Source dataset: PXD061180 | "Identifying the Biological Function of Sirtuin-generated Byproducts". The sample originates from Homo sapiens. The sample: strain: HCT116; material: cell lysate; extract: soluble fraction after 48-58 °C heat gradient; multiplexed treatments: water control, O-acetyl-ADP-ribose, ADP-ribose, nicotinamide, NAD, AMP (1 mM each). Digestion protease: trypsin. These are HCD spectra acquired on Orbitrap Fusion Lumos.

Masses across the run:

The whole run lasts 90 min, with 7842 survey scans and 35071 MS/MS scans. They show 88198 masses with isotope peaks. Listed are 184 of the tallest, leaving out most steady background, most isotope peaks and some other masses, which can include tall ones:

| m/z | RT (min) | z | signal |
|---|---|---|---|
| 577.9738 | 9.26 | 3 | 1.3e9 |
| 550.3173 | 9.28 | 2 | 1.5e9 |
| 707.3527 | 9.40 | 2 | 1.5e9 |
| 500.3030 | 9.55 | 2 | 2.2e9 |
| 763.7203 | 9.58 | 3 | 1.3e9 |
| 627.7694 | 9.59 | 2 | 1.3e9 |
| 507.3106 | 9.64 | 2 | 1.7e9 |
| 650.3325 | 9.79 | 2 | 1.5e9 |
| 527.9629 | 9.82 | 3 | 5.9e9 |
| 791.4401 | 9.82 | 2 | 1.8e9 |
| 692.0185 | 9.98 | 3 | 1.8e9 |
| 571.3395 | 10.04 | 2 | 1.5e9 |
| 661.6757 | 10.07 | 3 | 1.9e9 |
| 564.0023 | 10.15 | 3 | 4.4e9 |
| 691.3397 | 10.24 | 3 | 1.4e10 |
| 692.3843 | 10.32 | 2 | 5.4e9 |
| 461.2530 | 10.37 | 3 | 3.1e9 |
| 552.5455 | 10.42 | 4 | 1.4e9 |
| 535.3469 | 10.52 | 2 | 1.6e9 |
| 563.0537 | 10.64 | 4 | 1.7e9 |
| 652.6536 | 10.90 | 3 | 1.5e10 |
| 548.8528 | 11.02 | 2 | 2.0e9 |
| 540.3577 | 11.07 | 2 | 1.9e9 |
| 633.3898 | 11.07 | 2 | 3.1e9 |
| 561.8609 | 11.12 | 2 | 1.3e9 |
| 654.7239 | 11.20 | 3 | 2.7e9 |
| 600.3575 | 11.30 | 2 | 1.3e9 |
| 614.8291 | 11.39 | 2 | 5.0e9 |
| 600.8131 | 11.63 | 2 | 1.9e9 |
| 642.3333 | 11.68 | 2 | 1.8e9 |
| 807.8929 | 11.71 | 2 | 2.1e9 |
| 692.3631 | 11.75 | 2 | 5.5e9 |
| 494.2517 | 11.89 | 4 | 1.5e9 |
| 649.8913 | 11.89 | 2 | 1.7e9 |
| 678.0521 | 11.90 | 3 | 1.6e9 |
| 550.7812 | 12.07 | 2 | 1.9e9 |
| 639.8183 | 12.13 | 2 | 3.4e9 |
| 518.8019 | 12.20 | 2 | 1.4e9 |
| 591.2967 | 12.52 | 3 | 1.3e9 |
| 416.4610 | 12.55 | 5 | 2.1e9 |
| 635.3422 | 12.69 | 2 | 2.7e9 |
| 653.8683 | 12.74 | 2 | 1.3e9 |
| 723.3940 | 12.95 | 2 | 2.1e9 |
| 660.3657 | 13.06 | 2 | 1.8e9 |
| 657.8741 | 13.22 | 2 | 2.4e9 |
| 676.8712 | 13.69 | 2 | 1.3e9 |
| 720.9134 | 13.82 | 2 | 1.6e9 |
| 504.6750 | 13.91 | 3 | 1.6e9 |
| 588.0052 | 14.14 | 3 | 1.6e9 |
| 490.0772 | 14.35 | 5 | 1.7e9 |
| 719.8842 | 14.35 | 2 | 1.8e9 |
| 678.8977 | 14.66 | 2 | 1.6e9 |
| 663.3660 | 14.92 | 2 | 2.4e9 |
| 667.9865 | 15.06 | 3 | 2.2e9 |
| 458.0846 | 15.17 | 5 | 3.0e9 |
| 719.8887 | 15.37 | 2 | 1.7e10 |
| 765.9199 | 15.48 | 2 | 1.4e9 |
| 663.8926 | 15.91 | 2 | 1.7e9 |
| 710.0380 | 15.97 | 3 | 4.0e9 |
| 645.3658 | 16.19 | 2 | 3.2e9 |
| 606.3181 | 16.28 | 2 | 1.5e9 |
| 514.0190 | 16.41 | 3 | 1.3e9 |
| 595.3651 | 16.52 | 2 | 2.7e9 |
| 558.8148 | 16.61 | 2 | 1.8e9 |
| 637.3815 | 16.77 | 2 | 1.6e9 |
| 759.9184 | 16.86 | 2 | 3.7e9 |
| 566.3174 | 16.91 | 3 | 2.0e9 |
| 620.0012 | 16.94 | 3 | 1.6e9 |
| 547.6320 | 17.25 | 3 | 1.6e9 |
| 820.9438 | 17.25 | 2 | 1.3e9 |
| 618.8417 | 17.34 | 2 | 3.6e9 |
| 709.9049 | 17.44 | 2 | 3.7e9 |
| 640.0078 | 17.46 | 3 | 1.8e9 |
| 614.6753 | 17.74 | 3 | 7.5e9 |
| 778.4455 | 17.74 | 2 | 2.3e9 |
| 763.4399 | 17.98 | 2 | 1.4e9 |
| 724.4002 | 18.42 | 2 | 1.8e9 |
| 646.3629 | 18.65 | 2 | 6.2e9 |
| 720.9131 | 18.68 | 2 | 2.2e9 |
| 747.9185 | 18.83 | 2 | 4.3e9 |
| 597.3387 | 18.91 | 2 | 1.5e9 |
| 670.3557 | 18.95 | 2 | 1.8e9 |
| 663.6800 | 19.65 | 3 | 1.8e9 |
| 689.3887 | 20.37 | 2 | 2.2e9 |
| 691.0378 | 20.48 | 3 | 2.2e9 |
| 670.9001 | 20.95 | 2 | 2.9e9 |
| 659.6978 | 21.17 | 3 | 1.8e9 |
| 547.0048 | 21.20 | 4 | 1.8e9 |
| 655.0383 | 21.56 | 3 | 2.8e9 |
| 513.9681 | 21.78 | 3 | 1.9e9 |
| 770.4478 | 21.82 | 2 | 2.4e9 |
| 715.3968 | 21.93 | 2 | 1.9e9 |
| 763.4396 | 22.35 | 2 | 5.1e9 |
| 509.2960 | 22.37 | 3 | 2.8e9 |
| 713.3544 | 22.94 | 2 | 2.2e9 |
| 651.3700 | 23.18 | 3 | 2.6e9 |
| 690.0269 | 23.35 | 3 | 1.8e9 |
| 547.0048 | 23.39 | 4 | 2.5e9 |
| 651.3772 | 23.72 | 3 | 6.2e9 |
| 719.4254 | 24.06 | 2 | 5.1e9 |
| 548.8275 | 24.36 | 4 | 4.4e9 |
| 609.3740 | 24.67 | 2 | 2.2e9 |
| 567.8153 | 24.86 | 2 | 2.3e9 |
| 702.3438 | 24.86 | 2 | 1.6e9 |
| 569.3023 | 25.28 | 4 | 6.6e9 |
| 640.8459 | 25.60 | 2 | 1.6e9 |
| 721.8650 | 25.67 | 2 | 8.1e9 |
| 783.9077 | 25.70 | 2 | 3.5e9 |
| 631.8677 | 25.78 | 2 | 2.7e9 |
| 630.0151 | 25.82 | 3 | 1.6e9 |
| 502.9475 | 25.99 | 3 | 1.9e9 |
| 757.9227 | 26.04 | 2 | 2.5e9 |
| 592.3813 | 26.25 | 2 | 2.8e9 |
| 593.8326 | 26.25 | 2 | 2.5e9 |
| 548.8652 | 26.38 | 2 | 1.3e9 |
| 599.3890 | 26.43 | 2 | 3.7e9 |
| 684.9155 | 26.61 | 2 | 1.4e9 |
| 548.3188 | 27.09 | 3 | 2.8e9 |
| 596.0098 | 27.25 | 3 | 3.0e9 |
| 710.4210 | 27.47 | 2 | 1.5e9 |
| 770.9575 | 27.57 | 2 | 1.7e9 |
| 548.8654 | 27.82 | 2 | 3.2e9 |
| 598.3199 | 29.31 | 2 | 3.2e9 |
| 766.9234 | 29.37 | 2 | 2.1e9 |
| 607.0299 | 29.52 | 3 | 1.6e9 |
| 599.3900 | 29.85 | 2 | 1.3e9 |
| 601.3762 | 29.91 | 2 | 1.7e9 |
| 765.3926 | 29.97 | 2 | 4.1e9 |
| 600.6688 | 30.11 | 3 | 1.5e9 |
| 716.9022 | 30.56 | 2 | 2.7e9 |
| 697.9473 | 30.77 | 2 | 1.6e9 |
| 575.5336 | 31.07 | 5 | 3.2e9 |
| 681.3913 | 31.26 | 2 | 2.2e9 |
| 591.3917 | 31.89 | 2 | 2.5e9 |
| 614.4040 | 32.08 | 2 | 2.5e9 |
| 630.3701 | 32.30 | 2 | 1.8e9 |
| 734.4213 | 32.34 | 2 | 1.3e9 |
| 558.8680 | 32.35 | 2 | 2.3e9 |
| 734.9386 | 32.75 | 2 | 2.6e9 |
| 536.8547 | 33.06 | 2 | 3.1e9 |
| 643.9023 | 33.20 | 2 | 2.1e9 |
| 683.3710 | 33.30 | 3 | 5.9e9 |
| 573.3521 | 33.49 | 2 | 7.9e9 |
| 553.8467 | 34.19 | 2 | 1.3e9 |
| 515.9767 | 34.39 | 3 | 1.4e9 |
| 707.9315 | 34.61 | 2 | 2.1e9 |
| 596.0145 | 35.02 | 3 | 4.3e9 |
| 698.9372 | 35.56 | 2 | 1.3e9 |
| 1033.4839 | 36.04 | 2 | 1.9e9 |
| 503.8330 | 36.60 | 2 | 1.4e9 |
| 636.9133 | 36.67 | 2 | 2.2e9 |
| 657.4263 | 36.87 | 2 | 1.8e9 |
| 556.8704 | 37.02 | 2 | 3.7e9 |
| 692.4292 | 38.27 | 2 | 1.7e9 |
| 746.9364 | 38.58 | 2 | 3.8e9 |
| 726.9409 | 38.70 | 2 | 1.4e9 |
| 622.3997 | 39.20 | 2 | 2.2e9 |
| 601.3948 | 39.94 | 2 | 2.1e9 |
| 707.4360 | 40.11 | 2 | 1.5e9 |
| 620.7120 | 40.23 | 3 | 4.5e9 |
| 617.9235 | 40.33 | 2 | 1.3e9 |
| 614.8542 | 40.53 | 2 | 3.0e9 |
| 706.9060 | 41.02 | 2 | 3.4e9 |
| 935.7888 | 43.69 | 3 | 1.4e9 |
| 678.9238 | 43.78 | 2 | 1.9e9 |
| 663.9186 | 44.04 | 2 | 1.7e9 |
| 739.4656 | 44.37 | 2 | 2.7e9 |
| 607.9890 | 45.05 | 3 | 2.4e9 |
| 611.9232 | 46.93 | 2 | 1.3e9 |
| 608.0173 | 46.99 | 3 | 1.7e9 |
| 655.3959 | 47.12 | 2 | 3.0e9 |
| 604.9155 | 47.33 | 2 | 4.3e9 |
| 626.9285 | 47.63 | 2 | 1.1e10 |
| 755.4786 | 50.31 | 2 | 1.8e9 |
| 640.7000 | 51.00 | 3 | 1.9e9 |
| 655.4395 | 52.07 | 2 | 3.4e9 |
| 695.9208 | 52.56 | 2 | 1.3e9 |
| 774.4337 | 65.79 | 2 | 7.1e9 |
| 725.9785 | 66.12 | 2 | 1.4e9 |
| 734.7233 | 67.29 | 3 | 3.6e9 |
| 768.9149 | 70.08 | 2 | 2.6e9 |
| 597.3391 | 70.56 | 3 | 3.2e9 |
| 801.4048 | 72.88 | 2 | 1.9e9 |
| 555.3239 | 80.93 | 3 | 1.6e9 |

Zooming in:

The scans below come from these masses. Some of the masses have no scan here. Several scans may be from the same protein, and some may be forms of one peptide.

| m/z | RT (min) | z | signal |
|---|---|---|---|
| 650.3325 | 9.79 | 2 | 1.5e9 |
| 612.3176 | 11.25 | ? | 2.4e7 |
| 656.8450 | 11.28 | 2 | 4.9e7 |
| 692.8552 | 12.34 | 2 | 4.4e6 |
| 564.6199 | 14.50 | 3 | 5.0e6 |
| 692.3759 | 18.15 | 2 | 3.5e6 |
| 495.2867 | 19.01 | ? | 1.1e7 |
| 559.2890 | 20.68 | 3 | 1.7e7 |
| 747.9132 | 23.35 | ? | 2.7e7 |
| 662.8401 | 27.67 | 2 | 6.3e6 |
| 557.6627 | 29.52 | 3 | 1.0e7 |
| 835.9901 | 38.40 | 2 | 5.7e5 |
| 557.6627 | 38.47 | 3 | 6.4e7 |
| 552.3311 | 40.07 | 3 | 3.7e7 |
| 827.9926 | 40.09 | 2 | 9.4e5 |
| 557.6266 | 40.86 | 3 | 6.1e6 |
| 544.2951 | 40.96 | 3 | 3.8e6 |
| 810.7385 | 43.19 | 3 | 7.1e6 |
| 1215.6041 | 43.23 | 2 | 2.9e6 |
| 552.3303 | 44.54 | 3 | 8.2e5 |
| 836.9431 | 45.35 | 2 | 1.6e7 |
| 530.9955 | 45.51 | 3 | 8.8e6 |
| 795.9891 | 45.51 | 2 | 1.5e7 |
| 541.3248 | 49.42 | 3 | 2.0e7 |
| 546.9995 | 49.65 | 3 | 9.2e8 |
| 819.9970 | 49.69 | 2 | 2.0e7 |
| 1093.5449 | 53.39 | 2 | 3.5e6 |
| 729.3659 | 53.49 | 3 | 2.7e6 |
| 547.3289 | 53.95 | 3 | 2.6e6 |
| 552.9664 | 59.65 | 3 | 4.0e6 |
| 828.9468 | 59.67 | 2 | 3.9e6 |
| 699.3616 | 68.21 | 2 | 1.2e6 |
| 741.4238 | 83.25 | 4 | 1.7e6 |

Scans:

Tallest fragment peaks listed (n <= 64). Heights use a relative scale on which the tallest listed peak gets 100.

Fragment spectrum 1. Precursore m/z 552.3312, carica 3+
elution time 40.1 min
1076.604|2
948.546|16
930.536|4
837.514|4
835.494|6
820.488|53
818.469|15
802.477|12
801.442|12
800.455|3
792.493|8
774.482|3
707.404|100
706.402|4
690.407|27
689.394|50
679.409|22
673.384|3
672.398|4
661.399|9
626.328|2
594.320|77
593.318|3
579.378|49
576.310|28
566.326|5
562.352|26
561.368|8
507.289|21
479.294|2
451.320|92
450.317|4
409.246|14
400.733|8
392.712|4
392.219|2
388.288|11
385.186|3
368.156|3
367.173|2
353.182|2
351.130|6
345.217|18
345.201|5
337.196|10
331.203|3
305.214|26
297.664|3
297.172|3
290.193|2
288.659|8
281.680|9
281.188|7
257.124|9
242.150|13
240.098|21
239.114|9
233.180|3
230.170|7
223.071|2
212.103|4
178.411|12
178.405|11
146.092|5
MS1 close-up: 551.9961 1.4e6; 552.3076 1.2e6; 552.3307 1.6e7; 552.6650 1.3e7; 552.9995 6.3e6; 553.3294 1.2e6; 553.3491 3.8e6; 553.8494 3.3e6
Fragment assignments: internal-LQ 242.150, internal-QQ 257.124, y2-NH3++ 281.680, y2++ 290.193, cleaved tag 305.214, internal-QQQ 385.186, y1 451.320, a1 479.294, b1 507.289, y2-H2O 561.368, y2-NH3 562.352, a2 566.326, b2-H2O 576.310, y2 579.378, b2 594.320, a3 679.409, b3-H2O 689.394, y3-NH3 690.407, b3 707.404, a4 792.493, b4-H2O 802.477, y4-NH3 818.469, b4 820.488, y4 835.494, b5-H2O 930.536, b5 948.546, b6 1076.604
Proposed sequence: (+304.21)-W(+15.99)SLLQQQK(+304.21) - 0.90

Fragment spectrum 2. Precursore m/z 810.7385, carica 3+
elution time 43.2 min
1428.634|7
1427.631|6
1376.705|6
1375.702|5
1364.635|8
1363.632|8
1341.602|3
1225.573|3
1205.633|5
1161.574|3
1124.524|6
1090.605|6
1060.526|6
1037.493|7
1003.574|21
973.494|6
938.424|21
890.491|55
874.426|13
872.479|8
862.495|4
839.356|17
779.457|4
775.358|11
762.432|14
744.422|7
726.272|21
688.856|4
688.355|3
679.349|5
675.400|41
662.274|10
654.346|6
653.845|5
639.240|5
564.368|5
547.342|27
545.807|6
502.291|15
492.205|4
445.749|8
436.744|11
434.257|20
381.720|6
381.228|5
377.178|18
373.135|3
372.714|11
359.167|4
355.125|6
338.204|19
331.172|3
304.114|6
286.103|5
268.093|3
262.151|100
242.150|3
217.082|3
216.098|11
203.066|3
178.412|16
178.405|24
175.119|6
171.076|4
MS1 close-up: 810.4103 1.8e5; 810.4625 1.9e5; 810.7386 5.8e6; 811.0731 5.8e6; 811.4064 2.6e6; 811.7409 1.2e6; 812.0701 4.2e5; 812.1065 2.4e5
Fragment assignments: y1 175.119, internal-SD 203.066, internal-QS 216.098, internal-DT 217.082, internal-LQ 242.150, y2 262.151, internal-SDT-H2O 286.103, internal-SDT 304.114, y6-NH3++ 355.125, y3-H2O 359.167, y3 377.178, b1 434.257, y4 492.205, b2 547.342, y5 639.240, y6-CH4SO 662.274, b3 675.400, y6 726.272, b4-H2O 744.422, b4 762.432, y7-CH4SO 775.358, y7 839.356, a5 862.495, b5-H2O 872.479, y8-CH4SO 874.426, b5 890.491, y8 938.424, y9-CH4SO 973.494, b6 1003.574, y9 1037.493, y10-CH4SO 1060.526, b7 1090.605, y10 1124.524, y11-CH4SO 1161.574, b8 1205.633, y11 1225.573, y13-CH4SO 1363.632, y13-CH4SO M+1 1364.635, b10-H2O 1375.702, b10-H2O M+1 1376.705, y13 1427.631, y13 M+1 1428.634
Proposed sequence: (+304.21)-ELQSQISDTSVVLSM(+15.99)DN(+0.98)SR - 0.99

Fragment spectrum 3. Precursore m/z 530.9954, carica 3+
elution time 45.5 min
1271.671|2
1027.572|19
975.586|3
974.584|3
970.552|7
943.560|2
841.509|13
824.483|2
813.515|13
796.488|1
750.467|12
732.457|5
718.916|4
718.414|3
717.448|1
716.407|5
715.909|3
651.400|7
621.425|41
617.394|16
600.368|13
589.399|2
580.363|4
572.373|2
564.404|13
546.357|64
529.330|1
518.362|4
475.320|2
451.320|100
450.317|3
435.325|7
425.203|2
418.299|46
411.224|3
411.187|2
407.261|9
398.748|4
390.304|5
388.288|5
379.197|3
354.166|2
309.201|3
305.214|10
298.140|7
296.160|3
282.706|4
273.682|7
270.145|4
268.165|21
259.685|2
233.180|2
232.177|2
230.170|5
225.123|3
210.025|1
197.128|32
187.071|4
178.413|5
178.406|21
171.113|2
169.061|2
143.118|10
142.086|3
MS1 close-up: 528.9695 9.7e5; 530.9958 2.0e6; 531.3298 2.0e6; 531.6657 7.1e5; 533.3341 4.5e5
Fragment assignments: internal-GL-CO 143.118, internal-EG-H2O 169.061, internal-GL 171.113, internal-EG 187.071, internal-E(-18.01)I-CO 197.128, internal-E(-18.01)I 225.123, y2++ 282.706, internal-AE(-18.01)I 296.160, cleaved tag 305.214, internal-E(-18.01)IE 354.166, a1 390.304, internal-E(-18.01)IEG 411.187, b1 418.299, internal-AE(-18.01)IE 425.203, y1 451.320, a2 518.362, b2-NH3 529.330, b2 546.357, y2 564.404, a3 589.399, b3-NH3 600.368, b3 617.394, y3 621.425, y4-H2O 732.457, y4 750.467, a5 813.515, b5-NH3 824.483, b5 841.509, b6 970.552, y6 974.584, y6 M+1 975.586, b7 1027.572
Proposed sequence: (+304.21)-LQAE(-18.01)IEGLK(+304.21) - 0.90

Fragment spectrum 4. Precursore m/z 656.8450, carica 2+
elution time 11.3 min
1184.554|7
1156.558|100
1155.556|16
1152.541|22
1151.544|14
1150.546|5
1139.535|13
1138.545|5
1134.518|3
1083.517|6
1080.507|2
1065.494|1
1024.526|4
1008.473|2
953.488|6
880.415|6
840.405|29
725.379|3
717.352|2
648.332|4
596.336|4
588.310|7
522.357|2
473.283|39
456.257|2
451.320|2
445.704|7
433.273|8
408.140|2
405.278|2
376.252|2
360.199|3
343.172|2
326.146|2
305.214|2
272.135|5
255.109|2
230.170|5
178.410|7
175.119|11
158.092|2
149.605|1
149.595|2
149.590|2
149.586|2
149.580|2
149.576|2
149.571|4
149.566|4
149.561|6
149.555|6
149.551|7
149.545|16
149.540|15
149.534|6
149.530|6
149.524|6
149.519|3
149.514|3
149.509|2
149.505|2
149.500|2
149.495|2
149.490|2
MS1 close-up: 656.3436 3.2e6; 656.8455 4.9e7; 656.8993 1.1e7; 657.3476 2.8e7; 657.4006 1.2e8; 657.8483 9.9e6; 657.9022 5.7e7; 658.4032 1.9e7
Fragment assignments: y1-NH3 158.092, y1 175.119, y2-NH3 272.135, cleaved tag 305.214, y3-NH3 343.172, y3 360.199, a1 405.278, internal-YED 408.140, b1 433.273, y4-NH3 456.257, y4 473.283, y5 588.310, b2 596.336, precursor-NH3++ 648.332, y6 717.352, b3 725.379, b4 840.405, y7 880.415, b5 953.488, b6 1024.526
Proposed sequence: (+304.21)-QYEDIANR - 0.99

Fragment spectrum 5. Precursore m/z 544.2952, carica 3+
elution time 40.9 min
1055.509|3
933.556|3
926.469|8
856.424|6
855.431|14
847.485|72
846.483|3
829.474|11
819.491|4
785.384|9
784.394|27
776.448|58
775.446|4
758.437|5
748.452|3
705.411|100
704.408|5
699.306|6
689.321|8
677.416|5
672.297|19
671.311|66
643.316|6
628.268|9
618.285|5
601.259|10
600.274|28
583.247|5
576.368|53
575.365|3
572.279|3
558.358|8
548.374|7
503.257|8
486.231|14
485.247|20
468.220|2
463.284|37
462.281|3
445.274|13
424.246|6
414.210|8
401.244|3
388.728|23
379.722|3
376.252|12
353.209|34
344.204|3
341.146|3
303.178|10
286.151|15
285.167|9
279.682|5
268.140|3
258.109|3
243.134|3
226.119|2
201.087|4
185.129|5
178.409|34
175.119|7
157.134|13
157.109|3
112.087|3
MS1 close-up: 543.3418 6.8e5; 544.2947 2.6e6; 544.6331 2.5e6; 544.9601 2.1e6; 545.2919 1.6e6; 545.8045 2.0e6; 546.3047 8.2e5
Fragment assignments: no assignments
Proposed sequence: no reliable match

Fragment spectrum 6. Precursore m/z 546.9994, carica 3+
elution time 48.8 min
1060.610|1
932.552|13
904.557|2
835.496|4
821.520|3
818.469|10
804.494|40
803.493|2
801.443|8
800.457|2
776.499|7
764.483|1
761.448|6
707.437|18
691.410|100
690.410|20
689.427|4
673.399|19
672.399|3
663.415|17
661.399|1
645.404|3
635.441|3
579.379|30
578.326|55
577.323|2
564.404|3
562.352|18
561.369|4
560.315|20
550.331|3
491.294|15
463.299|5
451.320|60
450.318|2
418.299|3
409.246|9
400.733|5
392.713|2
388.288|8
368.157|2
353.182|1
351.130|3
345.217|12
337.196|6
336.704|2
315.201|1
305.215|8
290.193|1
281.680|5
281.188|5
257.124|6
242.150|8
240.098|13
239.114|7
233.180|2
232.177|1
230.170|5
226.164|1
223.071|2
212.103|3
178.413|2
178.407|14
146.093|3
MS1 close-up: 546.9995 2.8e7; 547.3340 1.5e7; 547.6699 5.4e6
Compared with scan 1, the neutral mass is about 16.00 Da lighter. The peaks in common include that scan's y1, y2, y2++ and y4. Shifted by that mass: scan 1's b1 to 491.294, b2 to 578.326, b3 to 691.410, b4 to 804.494, b5 to 932.552.
Fragment assignments: y1++ 226.164, internal-LQ 242.150, internal-QQ 257.124, y2-NH3++ 281.680, y2++ 290.193, cleaved tag 305.215, y1 451.320, a1 463.299, b1 491.294, a2 550.331, b2-H2O 560.315, y2-H2O 561.369, y2-NH3 562.352, b2 578.326, y2 579.379, a3 663.415, b3-H2O 673.399, y3-H2O 689.427, y3-NH3 690.410, b3 691.410, y3 707.437, a4 776.499, b4 804.494, y4-NH3 818.469, y4 835.496, a5 904.557, b5 932.552, b6 1060.610
Proposed sequence: (+304.21)-WSLLQQQK(+304.21) - 0.99

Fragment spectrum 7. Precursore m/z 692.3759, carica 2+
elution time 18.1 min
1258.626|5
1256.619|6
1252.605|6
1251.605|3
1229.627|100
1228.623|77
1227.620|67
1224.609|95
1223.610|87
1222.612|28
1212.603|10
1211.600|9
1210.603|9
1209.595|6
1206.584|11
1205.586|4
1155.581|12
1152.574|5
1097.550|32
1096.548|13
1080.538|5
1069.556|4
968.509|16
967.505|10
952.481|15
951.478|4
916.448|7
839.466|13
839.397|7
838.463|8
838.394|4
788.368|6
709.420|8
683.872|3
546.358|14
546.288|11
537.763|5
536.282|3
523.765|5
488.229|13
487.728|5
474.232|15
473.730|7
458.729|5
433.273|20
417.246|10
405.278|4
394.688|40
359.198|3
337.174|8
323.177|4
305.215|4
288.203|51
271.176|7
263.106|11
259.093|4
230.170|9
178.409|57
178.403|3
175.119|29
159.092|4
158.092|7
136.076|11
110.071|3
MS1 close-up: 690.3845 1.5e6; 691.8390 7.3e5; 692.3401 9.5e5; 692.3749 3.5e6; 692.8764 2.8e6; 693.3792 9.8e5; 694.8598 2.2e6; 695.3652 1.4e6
Fragment assignments: imm(Y) 136.076, y1-NH3 158.092, y1 175.119, y2-NH3 271.176, y2 288.203, cleaved tag 305.215, a1 405.278, y3 417.246, b1 433.273, y4 546.288, b2 546.358, b3 709.420, y6 838.394, b4 838.463, y7 951.478, b5 967.505, b6 1096.548
Proposed sequence: (+304.21)-QLYEEEIR - 0.99

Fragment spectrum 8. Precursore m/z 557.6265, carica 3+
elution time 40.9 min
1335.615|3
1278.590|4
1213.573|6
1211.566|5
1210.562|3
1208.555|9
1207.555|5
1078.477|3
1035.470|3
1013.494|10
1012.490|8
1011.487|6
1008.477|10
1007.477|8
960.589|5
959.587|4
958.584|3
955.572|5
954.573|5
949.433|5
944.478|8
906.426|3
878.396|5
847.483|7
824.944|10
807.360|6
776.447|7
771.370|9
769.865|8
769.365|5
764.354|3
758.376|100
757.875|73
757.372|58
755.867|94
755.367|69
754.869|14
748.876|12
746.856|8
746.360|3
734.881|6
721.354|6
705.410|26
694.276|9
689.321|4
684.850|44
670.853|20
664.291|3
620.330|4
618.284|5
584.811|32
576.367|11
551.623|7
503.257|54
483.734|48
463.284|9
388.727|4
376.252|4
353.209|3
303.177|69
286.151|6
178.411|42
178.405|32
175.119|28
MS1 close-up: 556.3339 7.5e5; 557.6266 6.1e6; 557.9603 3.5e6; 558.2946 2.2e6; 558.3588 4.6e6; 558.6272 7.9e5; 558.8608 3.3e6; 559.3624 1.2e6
Fragment assignments: no assignments
Proposed sequence: unknown

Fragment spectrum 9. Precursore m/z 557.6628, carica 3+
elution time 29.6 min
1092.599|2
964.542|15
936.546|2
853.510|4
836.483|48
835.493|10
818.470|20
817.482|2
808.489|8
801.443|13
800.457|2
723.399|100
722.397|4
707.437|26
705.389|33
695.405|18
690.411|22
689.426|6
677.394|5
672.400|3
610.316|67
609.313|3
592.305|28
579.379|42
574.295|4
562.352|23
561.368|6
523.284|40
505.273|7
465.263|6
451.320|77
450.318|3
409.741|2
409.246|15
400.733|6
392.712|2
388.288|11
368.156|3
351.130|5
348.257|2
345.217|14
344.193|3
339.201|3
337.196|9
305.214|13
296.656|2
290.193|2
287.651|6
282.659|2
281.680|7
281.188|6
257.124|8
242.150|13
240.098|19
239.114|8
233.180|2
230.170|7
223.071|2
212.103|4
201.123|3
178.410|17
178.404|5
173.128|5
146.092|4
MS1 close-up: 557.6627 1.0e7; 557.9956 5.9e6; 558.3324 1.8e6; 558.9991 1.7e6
Against scan 6, this peptide measures about 31.99 Da heavier. Recurring here: scan 6's y1, y2, y2++, y3 and y4. Moved by the same mass: scan 6's b1 to 523.284, b2 to 610.316, b3 to 723.399, b4 to 836.483, b5 to 964.542.
Fragment assignments: internal-SL-CO 173.128, internal-SL 201.123, internal-LQ 242.150, internal-QQ 257.124, y2-NH3++ 281.680, y2++ 290.193, cleaved tag 305.214, y4-NH3++ 409.741, y1 451.320, b1 523.284, y2-H2O 561.368, y2-NH3 562.352, y2 579.379, b2-H2O 592.305, b2 610.316, y3-H2O 689.426, y3-NH3 690.411, a3 695.405, b3-H2O 705.389, y3 707.437, b3 723.399, a4 808.489, y4-H2O 817.482, b4-H2O 818.470, y4 835.493, b4 836.483, a5 936.546, b5 964.542, b6 1092.599
Proposed sequence: (+304.21)-W(+31.99)SLLQQQK(+304.21) - 0.90

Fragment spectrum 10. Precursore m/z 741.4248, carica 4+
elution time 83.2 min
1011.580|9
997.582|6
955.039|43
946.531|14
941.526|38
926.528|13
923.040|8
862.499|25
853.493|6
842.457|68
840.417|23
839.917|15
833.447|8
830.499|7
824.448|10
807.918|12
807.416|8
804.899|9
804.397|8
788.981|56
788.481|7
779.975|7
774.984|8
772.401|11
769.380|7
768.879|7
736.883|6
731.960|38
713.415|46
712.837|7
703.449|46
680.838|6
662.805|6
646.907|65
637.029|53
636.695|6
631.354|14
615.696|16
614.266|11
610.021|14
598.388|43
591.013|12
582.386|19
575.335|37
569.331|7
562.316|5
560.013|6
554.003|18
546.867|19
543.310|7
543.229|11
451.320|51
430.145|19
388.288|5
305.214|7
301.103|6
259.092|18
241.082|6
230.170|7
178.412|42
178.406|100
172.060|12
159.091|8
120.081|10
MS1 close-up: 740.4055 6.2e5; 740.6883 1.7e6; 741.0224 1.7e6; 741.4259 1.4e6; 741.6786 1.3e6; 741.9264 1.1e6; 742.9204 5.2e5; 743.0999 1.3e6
Fragment assignments: imm(F) 120.081, cleaved tag 305.214, y1 451.320, b4++ 546.867, b5++ 582.386, y2 598.388, b6++ 646.907, b7++ 703.449, y3 713.415, b8++ 731.960, b9-H2O++ 779.975, b9++ 788.981, y4-H2O 824.448, y4 842.457, b10-H2O++ 853.493, b10++ 862.499, b11++ 926.528, y5 941.526, b12-NH3++ 946.531, b12++ 955.039, b13++ 1011.580
Proposed sequence: (+304.21)-LK(+304.21)LEAELGNM(+15.99)QGLVEDFK(+304.21) - 0.99

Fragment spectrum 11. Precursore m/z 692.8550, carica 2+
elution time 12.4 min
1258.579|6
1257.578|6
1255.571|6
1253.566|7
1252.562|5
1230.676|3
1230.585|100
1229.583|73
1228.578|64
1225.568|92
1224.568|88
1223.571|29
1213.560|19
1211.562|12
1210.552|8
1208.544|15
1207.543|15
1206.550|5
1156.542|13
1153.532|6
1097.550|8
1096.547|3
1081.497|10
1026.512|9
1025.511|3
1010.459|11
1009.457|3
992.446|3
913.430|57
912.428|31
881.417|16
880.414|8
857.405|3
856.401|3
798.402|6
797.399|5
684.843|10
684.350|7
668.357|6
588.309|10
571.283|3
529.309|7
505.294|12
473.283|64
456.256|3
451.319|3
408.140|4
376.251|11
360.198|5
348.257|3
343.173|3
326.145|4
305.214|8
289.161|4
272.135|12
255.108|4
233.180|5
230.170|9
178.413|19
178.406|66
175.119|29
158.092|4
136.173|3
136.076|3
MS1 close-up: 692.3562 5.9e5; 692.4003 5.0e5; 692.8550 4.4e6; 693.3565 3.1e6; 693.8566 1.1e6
Against scan 4, this peptide measures about 72.02 Da heavier. Recurring here: scan 4's y1, y3, y4, y5 and y7. Shifted by that mass: scan 4's b1 to 505.294 (b2 here), b2 to 668.357 (b3 here), b3 to 797.399 (b4 here), b4 to 912.428 (b5 here), b5 to 1025.511 (b6 here).
Fragment assignments: imm(Y) 136.076, y1-NH3 158.092, y1 175.119, y2-NH3 272.135, y2 289.161, cleaved tag 305.214, y3-NH3 343.173, a1 348.257, y3 360.198, b1 376.251, internal-YED 408.140, y4-NH3 456.256, y4 473.283, b2 505.294, y5-NH3 571.283, y5 588.309, b3 668.357, b4 797.399, y7 880.414, b5 912.428, y8 1009.457, b6 1025.511, b7 1096.547
Proposed sequence: (+304.21)-AQ(+0.98)YEDIANR - 0.99

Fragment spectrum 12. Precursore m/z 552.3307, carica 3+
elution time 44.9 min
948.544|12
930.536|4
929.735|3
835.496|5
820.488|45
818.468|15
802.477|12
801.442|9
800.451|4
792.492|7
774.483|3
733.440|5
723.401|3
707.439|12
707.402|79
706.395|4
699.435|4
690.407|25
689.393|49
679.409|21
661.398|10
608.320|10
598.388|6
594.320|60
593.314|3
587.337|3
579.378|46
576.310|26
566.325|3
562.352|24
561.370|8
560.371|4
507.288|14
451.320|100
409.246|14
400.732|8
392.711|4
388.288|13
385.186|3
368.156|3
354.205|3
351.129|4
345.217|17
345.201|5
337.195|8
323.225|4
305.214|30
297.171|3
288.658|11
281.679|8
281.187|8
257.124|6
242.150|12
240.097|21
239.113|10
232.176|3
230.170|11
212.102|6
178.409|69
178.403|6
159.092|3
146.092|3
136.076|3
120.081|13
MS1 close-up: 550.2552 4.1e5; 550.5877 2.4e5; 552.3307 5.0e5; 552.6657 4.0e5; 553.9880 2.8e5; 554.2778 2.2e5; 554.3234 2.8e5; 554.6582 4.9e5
The same precursor as scan 1, but 5 min later. The peaks in common include scan 1's b1, b2, b3, b4, b5, y1, y2 and y4.
Fragment assignments: imm(W) 159.092, internal-LQ 242.150, internal-QQ 257.124, y2-NH3++ 281.679, cleaved tag 305.214, internal-QQQ 385.186, y1 451.320, b1 507.288, y2-H2O 561.370, y2-NH3 562.352, a2 566.325, b2-H2O 576.310, y2 579.378, b2 594.320, a3 679.409, b3-H2O 689.393, y3-NH3 690.407, b3 707.402, y3 707.439, a4 792.492, b4-H2O 802.477, y4-NH3 818.468, b4 820.488, y4 835.496, b5-H2O 930.536, b5 948.544
Proposed sequence: (+304.21)-W(+15.99)SLLQQQK(+304.21) - 0.90

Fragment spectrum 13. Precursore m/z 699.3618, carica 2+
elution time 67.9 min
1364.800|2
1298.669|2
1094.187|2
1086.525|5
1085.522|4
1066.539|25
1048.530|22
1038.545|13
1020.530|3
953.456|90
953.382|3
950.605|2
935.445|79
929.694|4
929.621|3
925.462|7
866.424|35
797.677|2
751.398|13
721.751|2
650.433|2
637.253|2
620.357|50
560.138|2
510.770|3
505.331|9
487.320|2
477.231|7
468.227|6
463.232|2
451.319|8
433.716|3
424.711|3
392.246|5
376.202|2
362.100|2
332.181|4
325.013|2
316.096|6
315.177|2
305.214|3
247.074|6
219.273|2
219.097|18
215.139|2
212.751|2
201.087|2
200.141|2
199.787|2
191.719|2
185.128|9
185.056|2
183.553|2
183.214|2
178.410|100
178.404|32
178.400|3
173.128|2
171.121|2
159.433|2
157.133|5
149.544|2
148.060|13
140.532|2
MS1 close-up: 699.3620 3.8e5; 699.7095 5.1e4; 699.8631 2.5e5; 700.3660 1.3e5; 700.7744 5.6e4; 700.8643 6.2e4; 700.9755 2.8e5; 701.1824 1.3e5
Fragment assignments: y1 148.060, internal-IA-CO 157.133, internal-IA 185.128, y2-H2O 201.087, y2 219.097, internal-DM 247.074, cleaved tag 305.214, y3 332.181, internal-DMD 362.100, b1 392.246, b2-H2O 487.320, b2 505.331, b3 620.357, b4 751.398, b5 866.424, a6 925.462, b6-H2O 935.445, b6 953.456, a7 1038.545, b7-H2O 1048.530, b7 1066.539
Proposed sequence: (+304.21)-SLDMDSIIAE - 0.99

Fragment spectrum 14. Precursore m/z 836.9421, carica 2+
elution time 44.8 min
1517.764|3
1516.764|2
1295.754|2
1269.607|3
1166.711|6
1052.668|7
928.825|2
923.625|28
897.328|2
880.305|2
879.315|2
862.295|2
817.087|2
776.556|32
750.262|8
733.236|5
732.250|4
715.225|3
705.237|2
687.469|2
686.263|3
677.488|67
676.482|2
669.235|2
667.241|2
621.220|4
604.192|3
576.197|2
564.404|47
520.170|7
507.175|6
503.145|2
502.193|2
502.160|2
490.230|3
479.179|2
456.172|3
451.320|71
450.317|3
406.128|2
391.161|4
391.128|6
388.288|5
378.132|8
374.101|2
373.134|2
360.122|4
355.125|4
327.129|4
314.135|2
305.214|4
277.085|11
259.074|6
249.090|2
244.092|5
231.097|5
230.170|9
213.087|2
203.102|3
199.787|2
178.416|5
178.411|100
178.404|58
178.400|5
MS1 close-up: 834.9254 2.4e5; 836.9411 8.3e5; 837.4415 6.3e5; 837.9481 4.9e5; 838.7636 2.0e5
Fragment assignments: a2 203.102, b2-H2O 213.087, b2 231.097, internal-EN 244.092, internal-EM(+15.99)-CO 249.090, internal-EM(+15.99)-H2O 259.074, internal-EM(+15.99) 277.085, cleaved tag 305.214, b3-CH4SO 314.135, internal-ENE-H2O 355.125, b3-H2O 360.122, internal-ENE 373.134, b3 378.132, internal-M(+15.99)EN 391.128, internal-NEF 391.161, internal-EM(+15.99)E 406.128, y1 451.320, a4 479.179, internal-NEFV 490.230, b4 507.175, internal-EM(+15.99)EN 520.170, y2 564.404, b5-NH3 604.192, b5 621.220, y3 677.488, b6-CH4SO 686.263, b6-H2O 732.250, b6-NH3 733.236, b6 750.262, y4 776.556, b7-H2O 879.315, b7-NH3 880.305, b7 897.328, y5 923.625, y6 1052.668, y7 1166.711, y8 1295.754
Proposed sequence: TEM(+15.99)ENEFVLIK(+304.21) - 0.99

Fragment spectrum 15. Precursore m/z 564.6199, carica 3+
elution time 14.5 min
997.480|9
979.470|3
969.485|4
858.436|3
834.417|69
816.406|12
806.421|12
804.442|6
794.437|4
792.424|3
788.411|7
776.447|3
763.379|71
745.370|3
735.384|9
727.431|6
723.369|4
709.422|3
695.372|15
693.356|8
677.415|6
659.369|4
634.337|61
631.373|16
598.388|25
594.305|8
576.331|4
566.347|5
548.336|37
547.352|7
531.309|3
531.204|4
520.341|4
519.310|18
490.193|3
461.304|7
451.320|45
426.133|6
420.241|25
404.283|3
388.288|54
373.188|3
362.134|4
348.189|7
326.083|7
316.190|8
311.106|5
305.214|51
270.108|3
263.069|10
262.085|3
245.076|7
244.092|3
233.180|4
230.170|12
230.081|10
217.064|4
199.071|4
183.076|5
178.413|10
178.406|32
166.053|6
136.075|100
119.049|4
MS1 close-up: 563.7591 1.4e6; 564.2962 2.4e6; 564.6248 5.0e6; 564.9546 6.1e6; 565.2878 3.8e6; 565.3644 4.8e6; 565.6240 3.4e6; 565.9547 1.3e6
Fragment assignments: imm(Y) 136.075, internal-DE 245.076, cleaved tag 305.214, internal-YM(+15.99) 311.106, y3-CH4SO++ 316.190, y3++ 348.189, b1 420.241, y1 451.320, b2 519.310, y2-NH3 531.309, y2 548.336, y3-CH4SO 631.373, b3 634.337, y3 695.372, a4 735.384, b4-H2O 745.370, b4 763.379, y4-CH4SO 794.437, a5 806.421, b5-H2O 816.406, b5 834.417, y4 858.436, a6 969.485, b6-H2O 979.470, b6 997.480
Proposed sequence: (+304.21)-DVDEAYM(+15.99)N(-17.03)K(+304.21) - 0.90

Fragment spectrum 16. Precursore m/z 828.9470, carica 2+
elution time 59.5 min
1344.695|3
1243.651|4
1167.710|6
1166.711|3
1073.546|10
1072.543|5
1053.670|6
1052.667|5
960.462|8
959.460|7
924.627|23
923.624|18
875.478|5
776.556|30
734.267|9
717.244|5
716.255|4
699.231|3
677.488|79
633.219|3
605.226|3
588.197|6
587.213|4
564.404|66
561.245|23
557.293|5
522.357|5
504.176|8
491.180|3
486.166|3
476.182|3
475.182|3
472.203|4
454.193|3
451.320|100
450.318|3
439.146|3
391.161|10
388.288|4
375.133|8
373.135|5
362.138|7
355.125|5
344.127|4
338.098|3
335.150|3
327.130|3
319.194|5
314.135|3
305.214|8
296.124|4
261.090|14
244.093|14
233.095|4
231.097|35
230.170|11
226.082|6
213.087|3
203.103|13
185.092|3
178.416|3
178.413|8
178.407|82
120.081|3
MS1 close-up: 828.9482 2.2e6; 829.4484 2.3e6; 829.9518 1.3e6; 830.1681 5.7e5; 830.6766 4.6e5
Compared with scan 14, this peptide measures about 15.99 Da lighter. Recurring here: that scan's b2, y1, y2, y3, y4, y5, y6 and y7. Moved by the same mass: scan 14's b3 to 362.138, b4 to 491.180, b5 to 605.226, b6 to 734.267.
Fragment assignments: imm(F) 120.081, a2 203.103, b2-H2O 213.087, internal-EN-H2O 226.082, b2 231.097, internal-EM-CO 233.095, internal-EN 244.093, internal-EM 261.090, cleaved tag 305.214, b3-H2O 344.127, internal-ENE-H2O 355.125, b3 362.138, internal-ENE 373.135, internal-MEN 375.133, internal-NEF 391.161, y1 451.320, b4 491.180, internal-EMEN 504.176, y2 564.404, b5-H2O 587.213, b5-NH3 588.197, b5 605.226, y3 677.488, b6-H2O 716.255, b6-NH3 717.244, b6 734.267, y4 776.556, y5 923.624, y6 1052.667, y6 M+1 1053.670, y7 1166.711
Proposed sequence: TEMENEFVLIK(+304.21) - 0.99

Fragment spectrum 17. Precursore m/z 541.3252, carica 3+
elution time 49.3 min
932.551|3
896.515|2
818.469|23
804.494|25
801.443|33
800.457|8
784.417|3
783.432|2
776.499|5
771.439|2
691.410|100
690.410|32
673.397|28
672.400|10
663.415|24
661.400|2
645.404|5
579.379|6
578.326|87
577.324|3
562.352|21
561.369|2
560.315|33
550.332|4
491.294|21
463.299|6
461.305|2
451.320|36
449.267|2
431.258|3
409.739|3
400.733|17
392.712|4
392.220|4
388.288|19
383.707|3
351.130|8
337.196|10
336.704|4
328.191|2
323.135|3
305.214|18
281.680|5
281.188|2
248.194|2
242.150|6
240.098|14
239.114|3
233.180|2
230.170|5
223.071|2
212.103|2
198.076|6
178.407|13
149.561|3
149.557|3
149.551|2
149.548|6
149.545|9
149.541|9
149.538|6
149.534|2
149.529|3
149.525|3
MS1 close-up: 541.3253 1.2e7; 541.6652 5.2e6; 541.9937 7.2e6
Relative to scan 6, this peptide measures about 17.02 Da lighter. The peaks in common include scan 6's b1, b2, b3, b4, b5, y1 and y2. Shifted by that mass: that scan's y3 to 690.410, y4 to 818.469.
Fragment assignments: internal-QQ(-17.03)-CO 212.103, internal-QQ(-17.03) 240.098, internal-LQ 242.150, y2-NH3++ 281.680, cleaved tag 305.214, y3-NH3++ 337.196, y4++ 409.739, y1 451.320, a1 463.299, b1 491.294, a2 550.332, b2-H2O 560.315, y2-H2O 561.369, y2-NH3 562.352, b2 578.326, y2 579.379, a3 663.415, y3-H2O 672.400, b3-H2O 673.397, y3 690.410, b3 691.410, a4 776.499, y4-H2O 800.457, y4-NH3 801.443, b4 804.494, y4 818.469, b5 932.551
Proposed sequence: (+304.21)-WSLLQQ(-17.03)QK(+304.21) - 0.75

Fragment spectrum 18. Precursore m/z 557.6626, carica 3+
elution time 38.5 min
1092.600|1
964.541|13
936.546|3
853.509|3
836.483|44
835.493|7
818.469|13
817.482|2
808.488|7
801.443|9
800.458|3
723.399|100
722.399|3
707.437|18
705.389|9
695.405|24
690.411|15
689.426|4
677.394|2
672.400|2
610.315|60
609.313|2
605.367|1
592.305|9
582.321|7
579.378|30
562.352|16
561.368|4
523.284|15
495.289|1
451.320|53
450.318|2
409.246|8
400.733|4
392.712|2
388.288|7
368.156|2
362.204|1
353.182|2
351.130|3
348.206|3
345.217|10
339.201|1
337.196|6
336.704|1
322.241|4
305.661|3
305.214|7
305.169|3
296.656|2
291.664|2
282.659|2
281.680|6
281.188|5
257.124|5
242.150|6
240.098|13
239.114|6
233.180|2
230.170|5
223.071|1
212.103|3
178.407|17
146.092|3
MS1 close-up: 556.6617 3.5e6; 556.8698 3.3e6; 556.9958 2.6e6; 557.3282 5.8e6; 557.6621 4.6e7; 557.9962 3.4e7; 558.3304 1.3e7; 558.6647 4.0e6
Same precursor as scan 9, but 9 min later. The peaks in common include that scan's b3, b4, b5, b6, y1, y2, y3 and y4.
Fragment assignments: internal-LQ 242.150, internal-QQ 257.124, y2-NH3++ 281.680, cleaved tag 305.214, y1 451.320, a1 495.289, b1 523.284, y2-H2O 561.368, y2-NH3 562.352, y2 579.378, a2 582.321, b2-H2O 592.305, b2 610.315, y3-H2O 689.426, y3-NH3 690.411, a3 695.405, b3-H2O 705.389, y3 707.437, b3 723.399, a4 808.488, y4-H2O 817.482, b4-H2O 818.469, y4 835.493, b4 836.483, a5 936.546, b5 964.541, b6 1092.600
Proposed sequence: (+304.21)-W(+31.99)SLLQQQK(+304.21) - 0.90

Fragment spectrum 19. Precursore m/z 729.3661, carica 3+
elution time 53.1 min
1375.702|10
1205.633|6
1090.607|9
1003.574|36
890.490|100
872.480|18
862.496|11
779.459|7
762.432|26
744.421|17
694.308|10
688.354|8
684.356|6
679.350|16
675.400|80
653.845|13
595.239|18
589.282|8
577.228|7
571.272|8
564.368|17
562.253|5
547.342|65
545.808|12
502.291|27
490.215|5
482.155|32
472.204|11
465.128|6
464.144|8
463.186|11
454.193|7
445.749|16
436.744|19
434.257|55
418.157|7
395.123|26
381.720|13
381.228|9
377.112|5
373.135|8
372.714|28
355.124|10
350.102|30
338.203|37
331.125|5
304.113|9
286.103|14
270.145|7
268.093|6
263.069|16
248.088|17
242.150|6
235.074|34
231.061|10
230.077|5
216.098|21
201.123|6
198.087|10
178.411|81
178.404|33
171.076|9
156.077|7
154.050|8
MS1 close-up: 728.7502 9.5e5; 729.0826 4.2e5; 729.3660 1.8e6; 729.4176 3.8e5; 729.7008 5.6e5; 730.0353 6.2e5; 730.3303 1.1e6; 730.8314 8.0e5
Against scan 2, the neutral mass is about 244.12 Da lighter. Shared peaks include that scan's b1, b2, b3, b4, b5, b6, b7 and b8. Shifted by that mass: that scan's y4 to 248.088 (y2 here), y5 to 395.123 (y3 here), y6 to 482.155 (y4 here), y7 to 595.239 (y5 here), y8 to 694.308 (y6 here).
Fragment assignments: internal-QS-H2O 198.087, internal-IS 201.123, internal-QS 216.098, y2-H2O 230.077, y2-NH3 231.061, internal-SM(+15.99) 235.074, internal-LQ 242.150, y2 248.088, internal-M(+15.99)D 263.069, internal-SDT-H2O 286.103, internal-SDT 304.113, y3-CH4SO 331.125, internal-SM(+15.99)D 350.102, y3-H2O 377.112, y3 395.123, y4-CH4SO 418.157, b1 434.257, internal-LSM(+15.99)D 463.186, y4-H2O 464.144, y4-NH3 465.128, y4 482.155, b2 547.342, y5-H2O 577.228, y5 595.239, b3 675.400, y6 694.308, b4-H2O 744.421, b4 762.432, a5 862.496, b5-H2O 872.480, b5 890.490, b6 1003.574, b7 1090.607, b8 1205.633, b10-H2O 1375.702
Proposed sequence: (+304.21)-ELQSQISDTSVVLSM(+15.99)DN - 0.99

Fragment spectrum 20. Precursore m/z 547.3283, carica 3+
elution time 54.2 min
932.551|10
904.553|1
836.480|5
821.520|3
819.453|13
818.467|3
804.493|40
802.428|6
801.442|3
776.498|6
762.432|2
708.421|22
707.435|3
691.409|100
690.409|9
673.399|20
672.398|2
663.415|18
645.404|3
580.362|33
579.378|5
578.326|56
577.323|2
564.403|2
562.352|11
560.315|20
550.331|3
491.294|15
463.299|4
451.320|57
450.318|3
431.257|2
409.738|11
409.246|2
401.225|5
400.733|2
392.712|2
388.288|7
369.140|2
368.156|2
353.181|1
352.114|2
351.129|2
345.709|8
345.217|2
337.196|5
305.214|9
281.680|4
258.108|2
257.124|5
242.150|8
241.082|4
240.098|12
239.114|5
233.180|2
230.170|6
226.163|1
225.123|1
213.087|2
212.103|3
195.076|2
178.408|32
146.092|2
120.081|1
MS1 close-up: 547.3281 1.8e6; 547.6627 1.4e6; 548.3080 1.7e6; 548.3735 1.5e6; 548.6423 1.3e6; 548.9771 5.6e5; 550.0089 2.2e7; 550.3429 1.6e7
Against scan 6, the neutral mass is about 0.99 Da heavier. Recurring here: scan 6's b1, b2, b3, b4, b5, y1 and y1++. Moved by the same mass: that scan's y2 to 580.362, y3 to 708.421, y4 to 836.480.
Fragment assignments: y1++ 226.163, internal-LQ 242.150, internal-QQ 257.124, internal-QQ(+0.98) 258.108, cleaved tag 305.214, y1 451.320, a1 463.299, b1 491.294, a2 550.331, b2-H2O 560.315, y2-H2O 562.352, b2 578.326, y2 580.362, a3 663.415, b3-H2O 673.399, y3-H2O 690.409, b3 691.409, y3 708.421, a4 776.498, b4 804.493, y4-H2O 818.467, y4-NH3 819.453, y4 836.480, a5 904.553, b5 932.551
Proposed sequence: (+304.21)-WSLLQQQ(+0.98)K(+304.21) - 0.55; (+304.21)-WSLLQQ(+0.98)QK(+304.21) - 0.40

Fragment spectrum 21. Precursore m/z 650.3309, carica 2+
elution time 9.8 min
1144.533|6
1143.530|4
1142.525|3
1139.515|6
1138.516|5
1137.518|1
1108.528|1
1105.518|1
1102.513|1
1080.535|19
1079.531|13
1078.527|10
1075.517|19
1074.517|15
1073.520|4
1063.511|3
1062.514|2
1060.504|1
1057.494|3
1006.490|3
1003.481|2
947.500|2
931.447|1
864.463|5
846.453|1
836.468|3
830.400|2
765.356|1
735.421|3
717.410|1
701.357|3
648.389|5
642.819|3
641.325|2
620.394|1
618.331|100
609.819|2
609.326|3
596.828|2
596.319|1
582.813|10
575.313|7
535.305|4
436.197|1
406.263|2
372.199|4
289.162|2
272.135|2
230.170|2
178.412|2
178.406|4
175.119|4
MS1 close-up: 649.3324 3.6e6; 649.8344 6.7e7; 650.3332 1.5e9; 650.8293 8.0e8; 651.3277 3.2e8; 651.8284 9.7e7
Fragment assignments: y1 175.119, y2-NH3 272.135, y2 289.162, y3-CH4SO 372.199, b1 406.263, y3 436.197, b2 535.305, precursor-CH4SO++ 618.331, a3 620.394, precursor-H2O++ 641.325, b3 648.389, y6-CH4SO 701.357, b4-H2O 717.410, b4 735.421, y6 765.356, y7-CH4SO 830.400, a5 836.468, b5-H2O 846.453, b5 864.463, b6-CH4SO 947.500
Proposed sequence: (+304.21)-TEISEM(+15.99)NR - 0.90

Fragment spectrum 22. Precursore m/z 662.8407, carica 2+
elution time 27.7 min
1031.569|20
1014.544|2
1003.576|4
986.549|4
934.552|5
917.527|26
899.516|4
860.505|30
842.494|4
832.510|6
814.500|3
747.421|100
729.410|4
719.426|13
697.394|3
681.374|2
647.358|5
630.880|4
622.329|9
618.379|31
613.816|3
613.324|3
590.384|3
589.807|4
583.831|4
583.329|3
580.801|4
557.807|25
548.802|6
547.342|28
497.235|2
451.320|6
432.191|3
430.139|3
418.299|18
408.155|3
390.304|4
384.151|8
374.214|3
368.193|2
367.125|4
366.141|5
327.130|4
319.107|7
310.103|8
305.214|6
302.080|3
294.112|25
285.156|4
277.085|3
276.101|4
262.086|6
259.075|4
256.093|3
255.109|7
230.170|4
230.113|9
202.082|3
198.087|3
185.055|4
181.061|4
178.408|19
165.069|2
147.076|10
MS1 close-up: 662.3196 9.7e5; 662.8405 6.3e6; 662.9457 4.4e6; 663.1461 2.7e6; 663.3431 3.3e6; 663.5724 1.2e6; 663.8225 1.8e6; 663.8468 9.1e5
Fragment assignments: y1 147.076, y2-CH4SO 230.113, internal-NM(+15.99) 262.086, y2-H2O 276.101, y2-NH3 277.085, internal-LGN 285.156, y2 294.112, cleaved tag 305.214, internal-GNM(+15.99) 319.107, a1 390.304, y3 408.155, b1 418.299, internal-LGNM(+15.99) 432.191, b2 547.342, a3 590.384, b3 618.379, a4 719.426, b4-H2O 729.410, b4 747.421, a5 832.510, b5-H2O 842.494, b5 860.505, b6-H2O 899.516, b6 917.527, a7 1003.576, b7-NH3 1014.544, b7 1031.569
Proposed sequence: (+304.21)-LEAELGNM(+15.99)Q - 0.99

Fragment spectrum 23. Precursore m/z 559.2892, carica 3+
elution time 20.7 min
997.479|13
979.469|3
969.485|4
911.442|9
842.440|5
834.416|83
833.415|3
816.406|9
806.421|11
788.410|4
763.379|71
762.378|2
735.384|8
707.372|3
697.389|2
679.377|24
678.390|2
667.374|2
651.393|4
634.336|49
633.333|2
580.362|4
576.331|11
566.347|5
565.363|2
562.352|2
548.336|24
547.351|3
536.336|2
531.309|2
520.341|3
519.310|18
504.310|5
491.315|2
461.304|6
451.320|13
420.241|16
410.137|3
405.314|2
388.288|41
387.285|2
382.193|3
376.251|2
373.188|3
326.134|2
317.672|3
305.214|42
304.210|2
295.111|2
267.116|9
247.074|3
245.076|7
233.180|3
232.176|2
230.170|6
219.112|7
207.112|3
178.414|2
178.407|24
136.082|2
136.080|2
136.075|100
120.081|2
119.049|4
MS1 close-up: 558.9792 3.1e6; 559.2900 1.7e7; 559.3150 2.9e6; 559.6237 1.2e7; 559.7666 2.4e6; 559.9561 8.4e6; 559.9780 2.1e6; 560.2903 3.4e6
Against scan 15, the neutral mass is about 15.99 Da lighter. Shared peaks include scan 15's b1, b2, b3, b4, b5, b6, y1 and y2. Moved by the same mass: scan 15's y3 to 679.377, y4 to 842.440.
Fragment assignments: imm(Y) 136.075, internal-DE 245.076, internal-YM-CO 267.116, internal-YM 295.111, cleaved tag 305.214, b1 420.241, y1 451.320, a2 491.315, b2 519.310, y2-NH3 531.309, y2 548.336, b3 634.336, y3 679.377, a4 735.384, b4 763.379, a5 806.421, b5-H2O 816.406, b5 834.416, y4 842.440, a6 969.485, b6-H2O 979.469, b6 997.479
Proposed sequence: (+304.21)-DVDEAYMN(-17.03)K(+304.21) - 0.75

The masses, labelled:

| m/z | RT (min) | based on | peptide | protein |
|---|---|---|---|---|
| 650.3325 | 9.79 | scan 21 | (+304.21)-TEISEM(+15.99)NR | KRT8 (or a close relative) |
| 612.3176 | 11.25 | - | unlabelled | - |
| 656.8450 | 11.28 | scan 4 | (+304.21)-QYEDIANR | KRT8 (or a close relative) |
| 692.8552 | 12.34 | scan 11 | (+304.21)-AQ(+0.98)YEDIANR | KRT8 (or a close relative) |
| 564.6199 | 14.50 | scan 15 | (+304.21)-DVDEAYM(+15.99)N(-17.03)K(+304.21) | KRT8 (or a close relative) |
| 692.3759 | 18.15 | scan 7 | (+304.21)-QLYEEEIR | KRT8 (or a close relative) |
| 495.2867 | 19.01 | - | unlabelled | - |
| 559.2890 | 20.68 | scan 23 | (+304.21)-DVDEAYMN(-17.03)K(+304.21) (uncertain) | KRT8 (or a close relative), if the peptide is right |
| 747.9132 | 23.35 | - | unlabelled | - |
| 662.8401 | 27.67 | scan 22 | (+304.21)-LEAELGNM(+15.99)Q | KRT8 (or a close relative) |
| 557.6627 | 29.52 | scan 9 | (+304.21)-W(+31.99)SLLQQQK(+304.21) | KRT8 (or a close relative) |
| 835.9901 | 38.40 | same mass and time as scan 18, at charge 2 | (+304.21)-W(+31.99)SLLQQQK(+304.21) | KRT8 (or a close relative) |
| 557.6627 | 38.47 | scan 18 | (+304.21)-W(+31.99)SLLQQQK(+304.21) | KRT8 (or a close relative) |
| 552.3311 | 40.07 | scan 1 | (+304.21)-W(+15.99)SLLQQQK(+304.21) | KRT8 (or a close relative) |
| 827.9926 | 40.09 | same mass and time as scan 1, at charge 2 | (+304.21)-W(+15.99)SLLQQQK(+304.21) | KRT8 (or a close relative) |
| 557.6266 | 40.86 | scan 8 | unlabelled | - |
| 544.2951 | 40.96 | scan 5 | unlabelled | - |
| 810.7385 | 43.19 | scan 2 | (+304.21)-ELQSQISDTSVVLSM(+15.99)DN(+0.98)SR | KRT8 (or a close relative) |
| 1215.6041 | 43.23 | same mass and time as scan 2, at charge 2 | (+304.21)-ELQSQISDTSVVLSM(+15.99)DN(+0.98)SR | KRT8 (or a close relative) |
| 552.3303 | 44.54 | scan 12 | (+304.21)-W(+15.99)SLLQQQK(+304.21) | KRT8 (or a close relative) |
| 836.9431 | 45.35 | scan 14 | TEM(+15.99)ENEFVLIK(+304.21) | KRT8 (or a close relative) |
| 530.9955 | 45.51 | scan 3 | (+304.21)-LQAE(-18.01)IEGLK(+304.21) | KRT8 (or a close relative) |
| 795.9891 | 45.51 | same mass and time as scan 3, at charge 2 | (+304.21)-LQAE(-18.01)IEGLK(+304.21) | KRT8 (or a close relative) |
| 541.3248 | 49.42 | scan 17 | (+304.21)-WSLLQQ(-17.03)QK(+304.21) (uncertain) | KRT8 (or a close relative), if the peptide is right |
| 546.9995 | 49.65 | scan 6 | (+304.21)-WSLLQQQK(+304.21) | KRT8 (or a close relative) |
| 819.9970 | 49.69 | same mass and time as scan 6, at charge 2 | (+304.21)-WSLLQQQK(+304.21) | KRT8 (or a close relative) |
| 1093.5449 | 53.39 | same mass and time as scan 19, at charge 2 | (+304.21)-ELQSQISDTSVVLSM(+15.99)DN | KRT8 (or a close relative) |
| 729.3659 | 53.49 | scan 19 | (+304.21)-ELQSQISDTSVVLSM(+15.99)DN | KRT8 (or a close relative) |
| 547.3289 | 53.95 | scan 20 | (+304.21)-WSLLQQQ(+0.98)K(+304.21) (site uncertain) | KRT8 (or a close relative) |
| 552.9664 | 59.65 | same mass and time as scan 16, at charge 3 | TEMENEFVLIK(+304.21) | KRT8 (or a close relative) |
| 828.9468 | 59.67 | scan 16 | TEMENEFVLIK(+304.21) | KRT8 (or a close relative) |
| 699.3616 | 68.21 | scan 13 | (+304.21)-SLDMDSIIAE | KRT8 (or a close relative) |
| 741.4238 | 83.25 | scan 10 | (+304.21)-LK(+304.21)LEAELGNM(+15.99)QGLVEDFK(+304.21) | KRT8 (or a close relative) |

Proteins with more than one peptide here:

- Scans 1, 2, 3, 4, 6, 7, 9, 10, 11, 12, 13, 14, 15, 16, 18, 19, 20, 21 and 22: 13 peptides of Keratin, type II cytoskeletal 8 (KRT8, P05787). These scans cover residues 123-130, 159-176, 187-197, 199-207, 226-262, 265-273, 305-312 and 317-325 of its 483 residues. 4 of the peptides could also come from a close relative. Scans 17 and 23 may belong here too.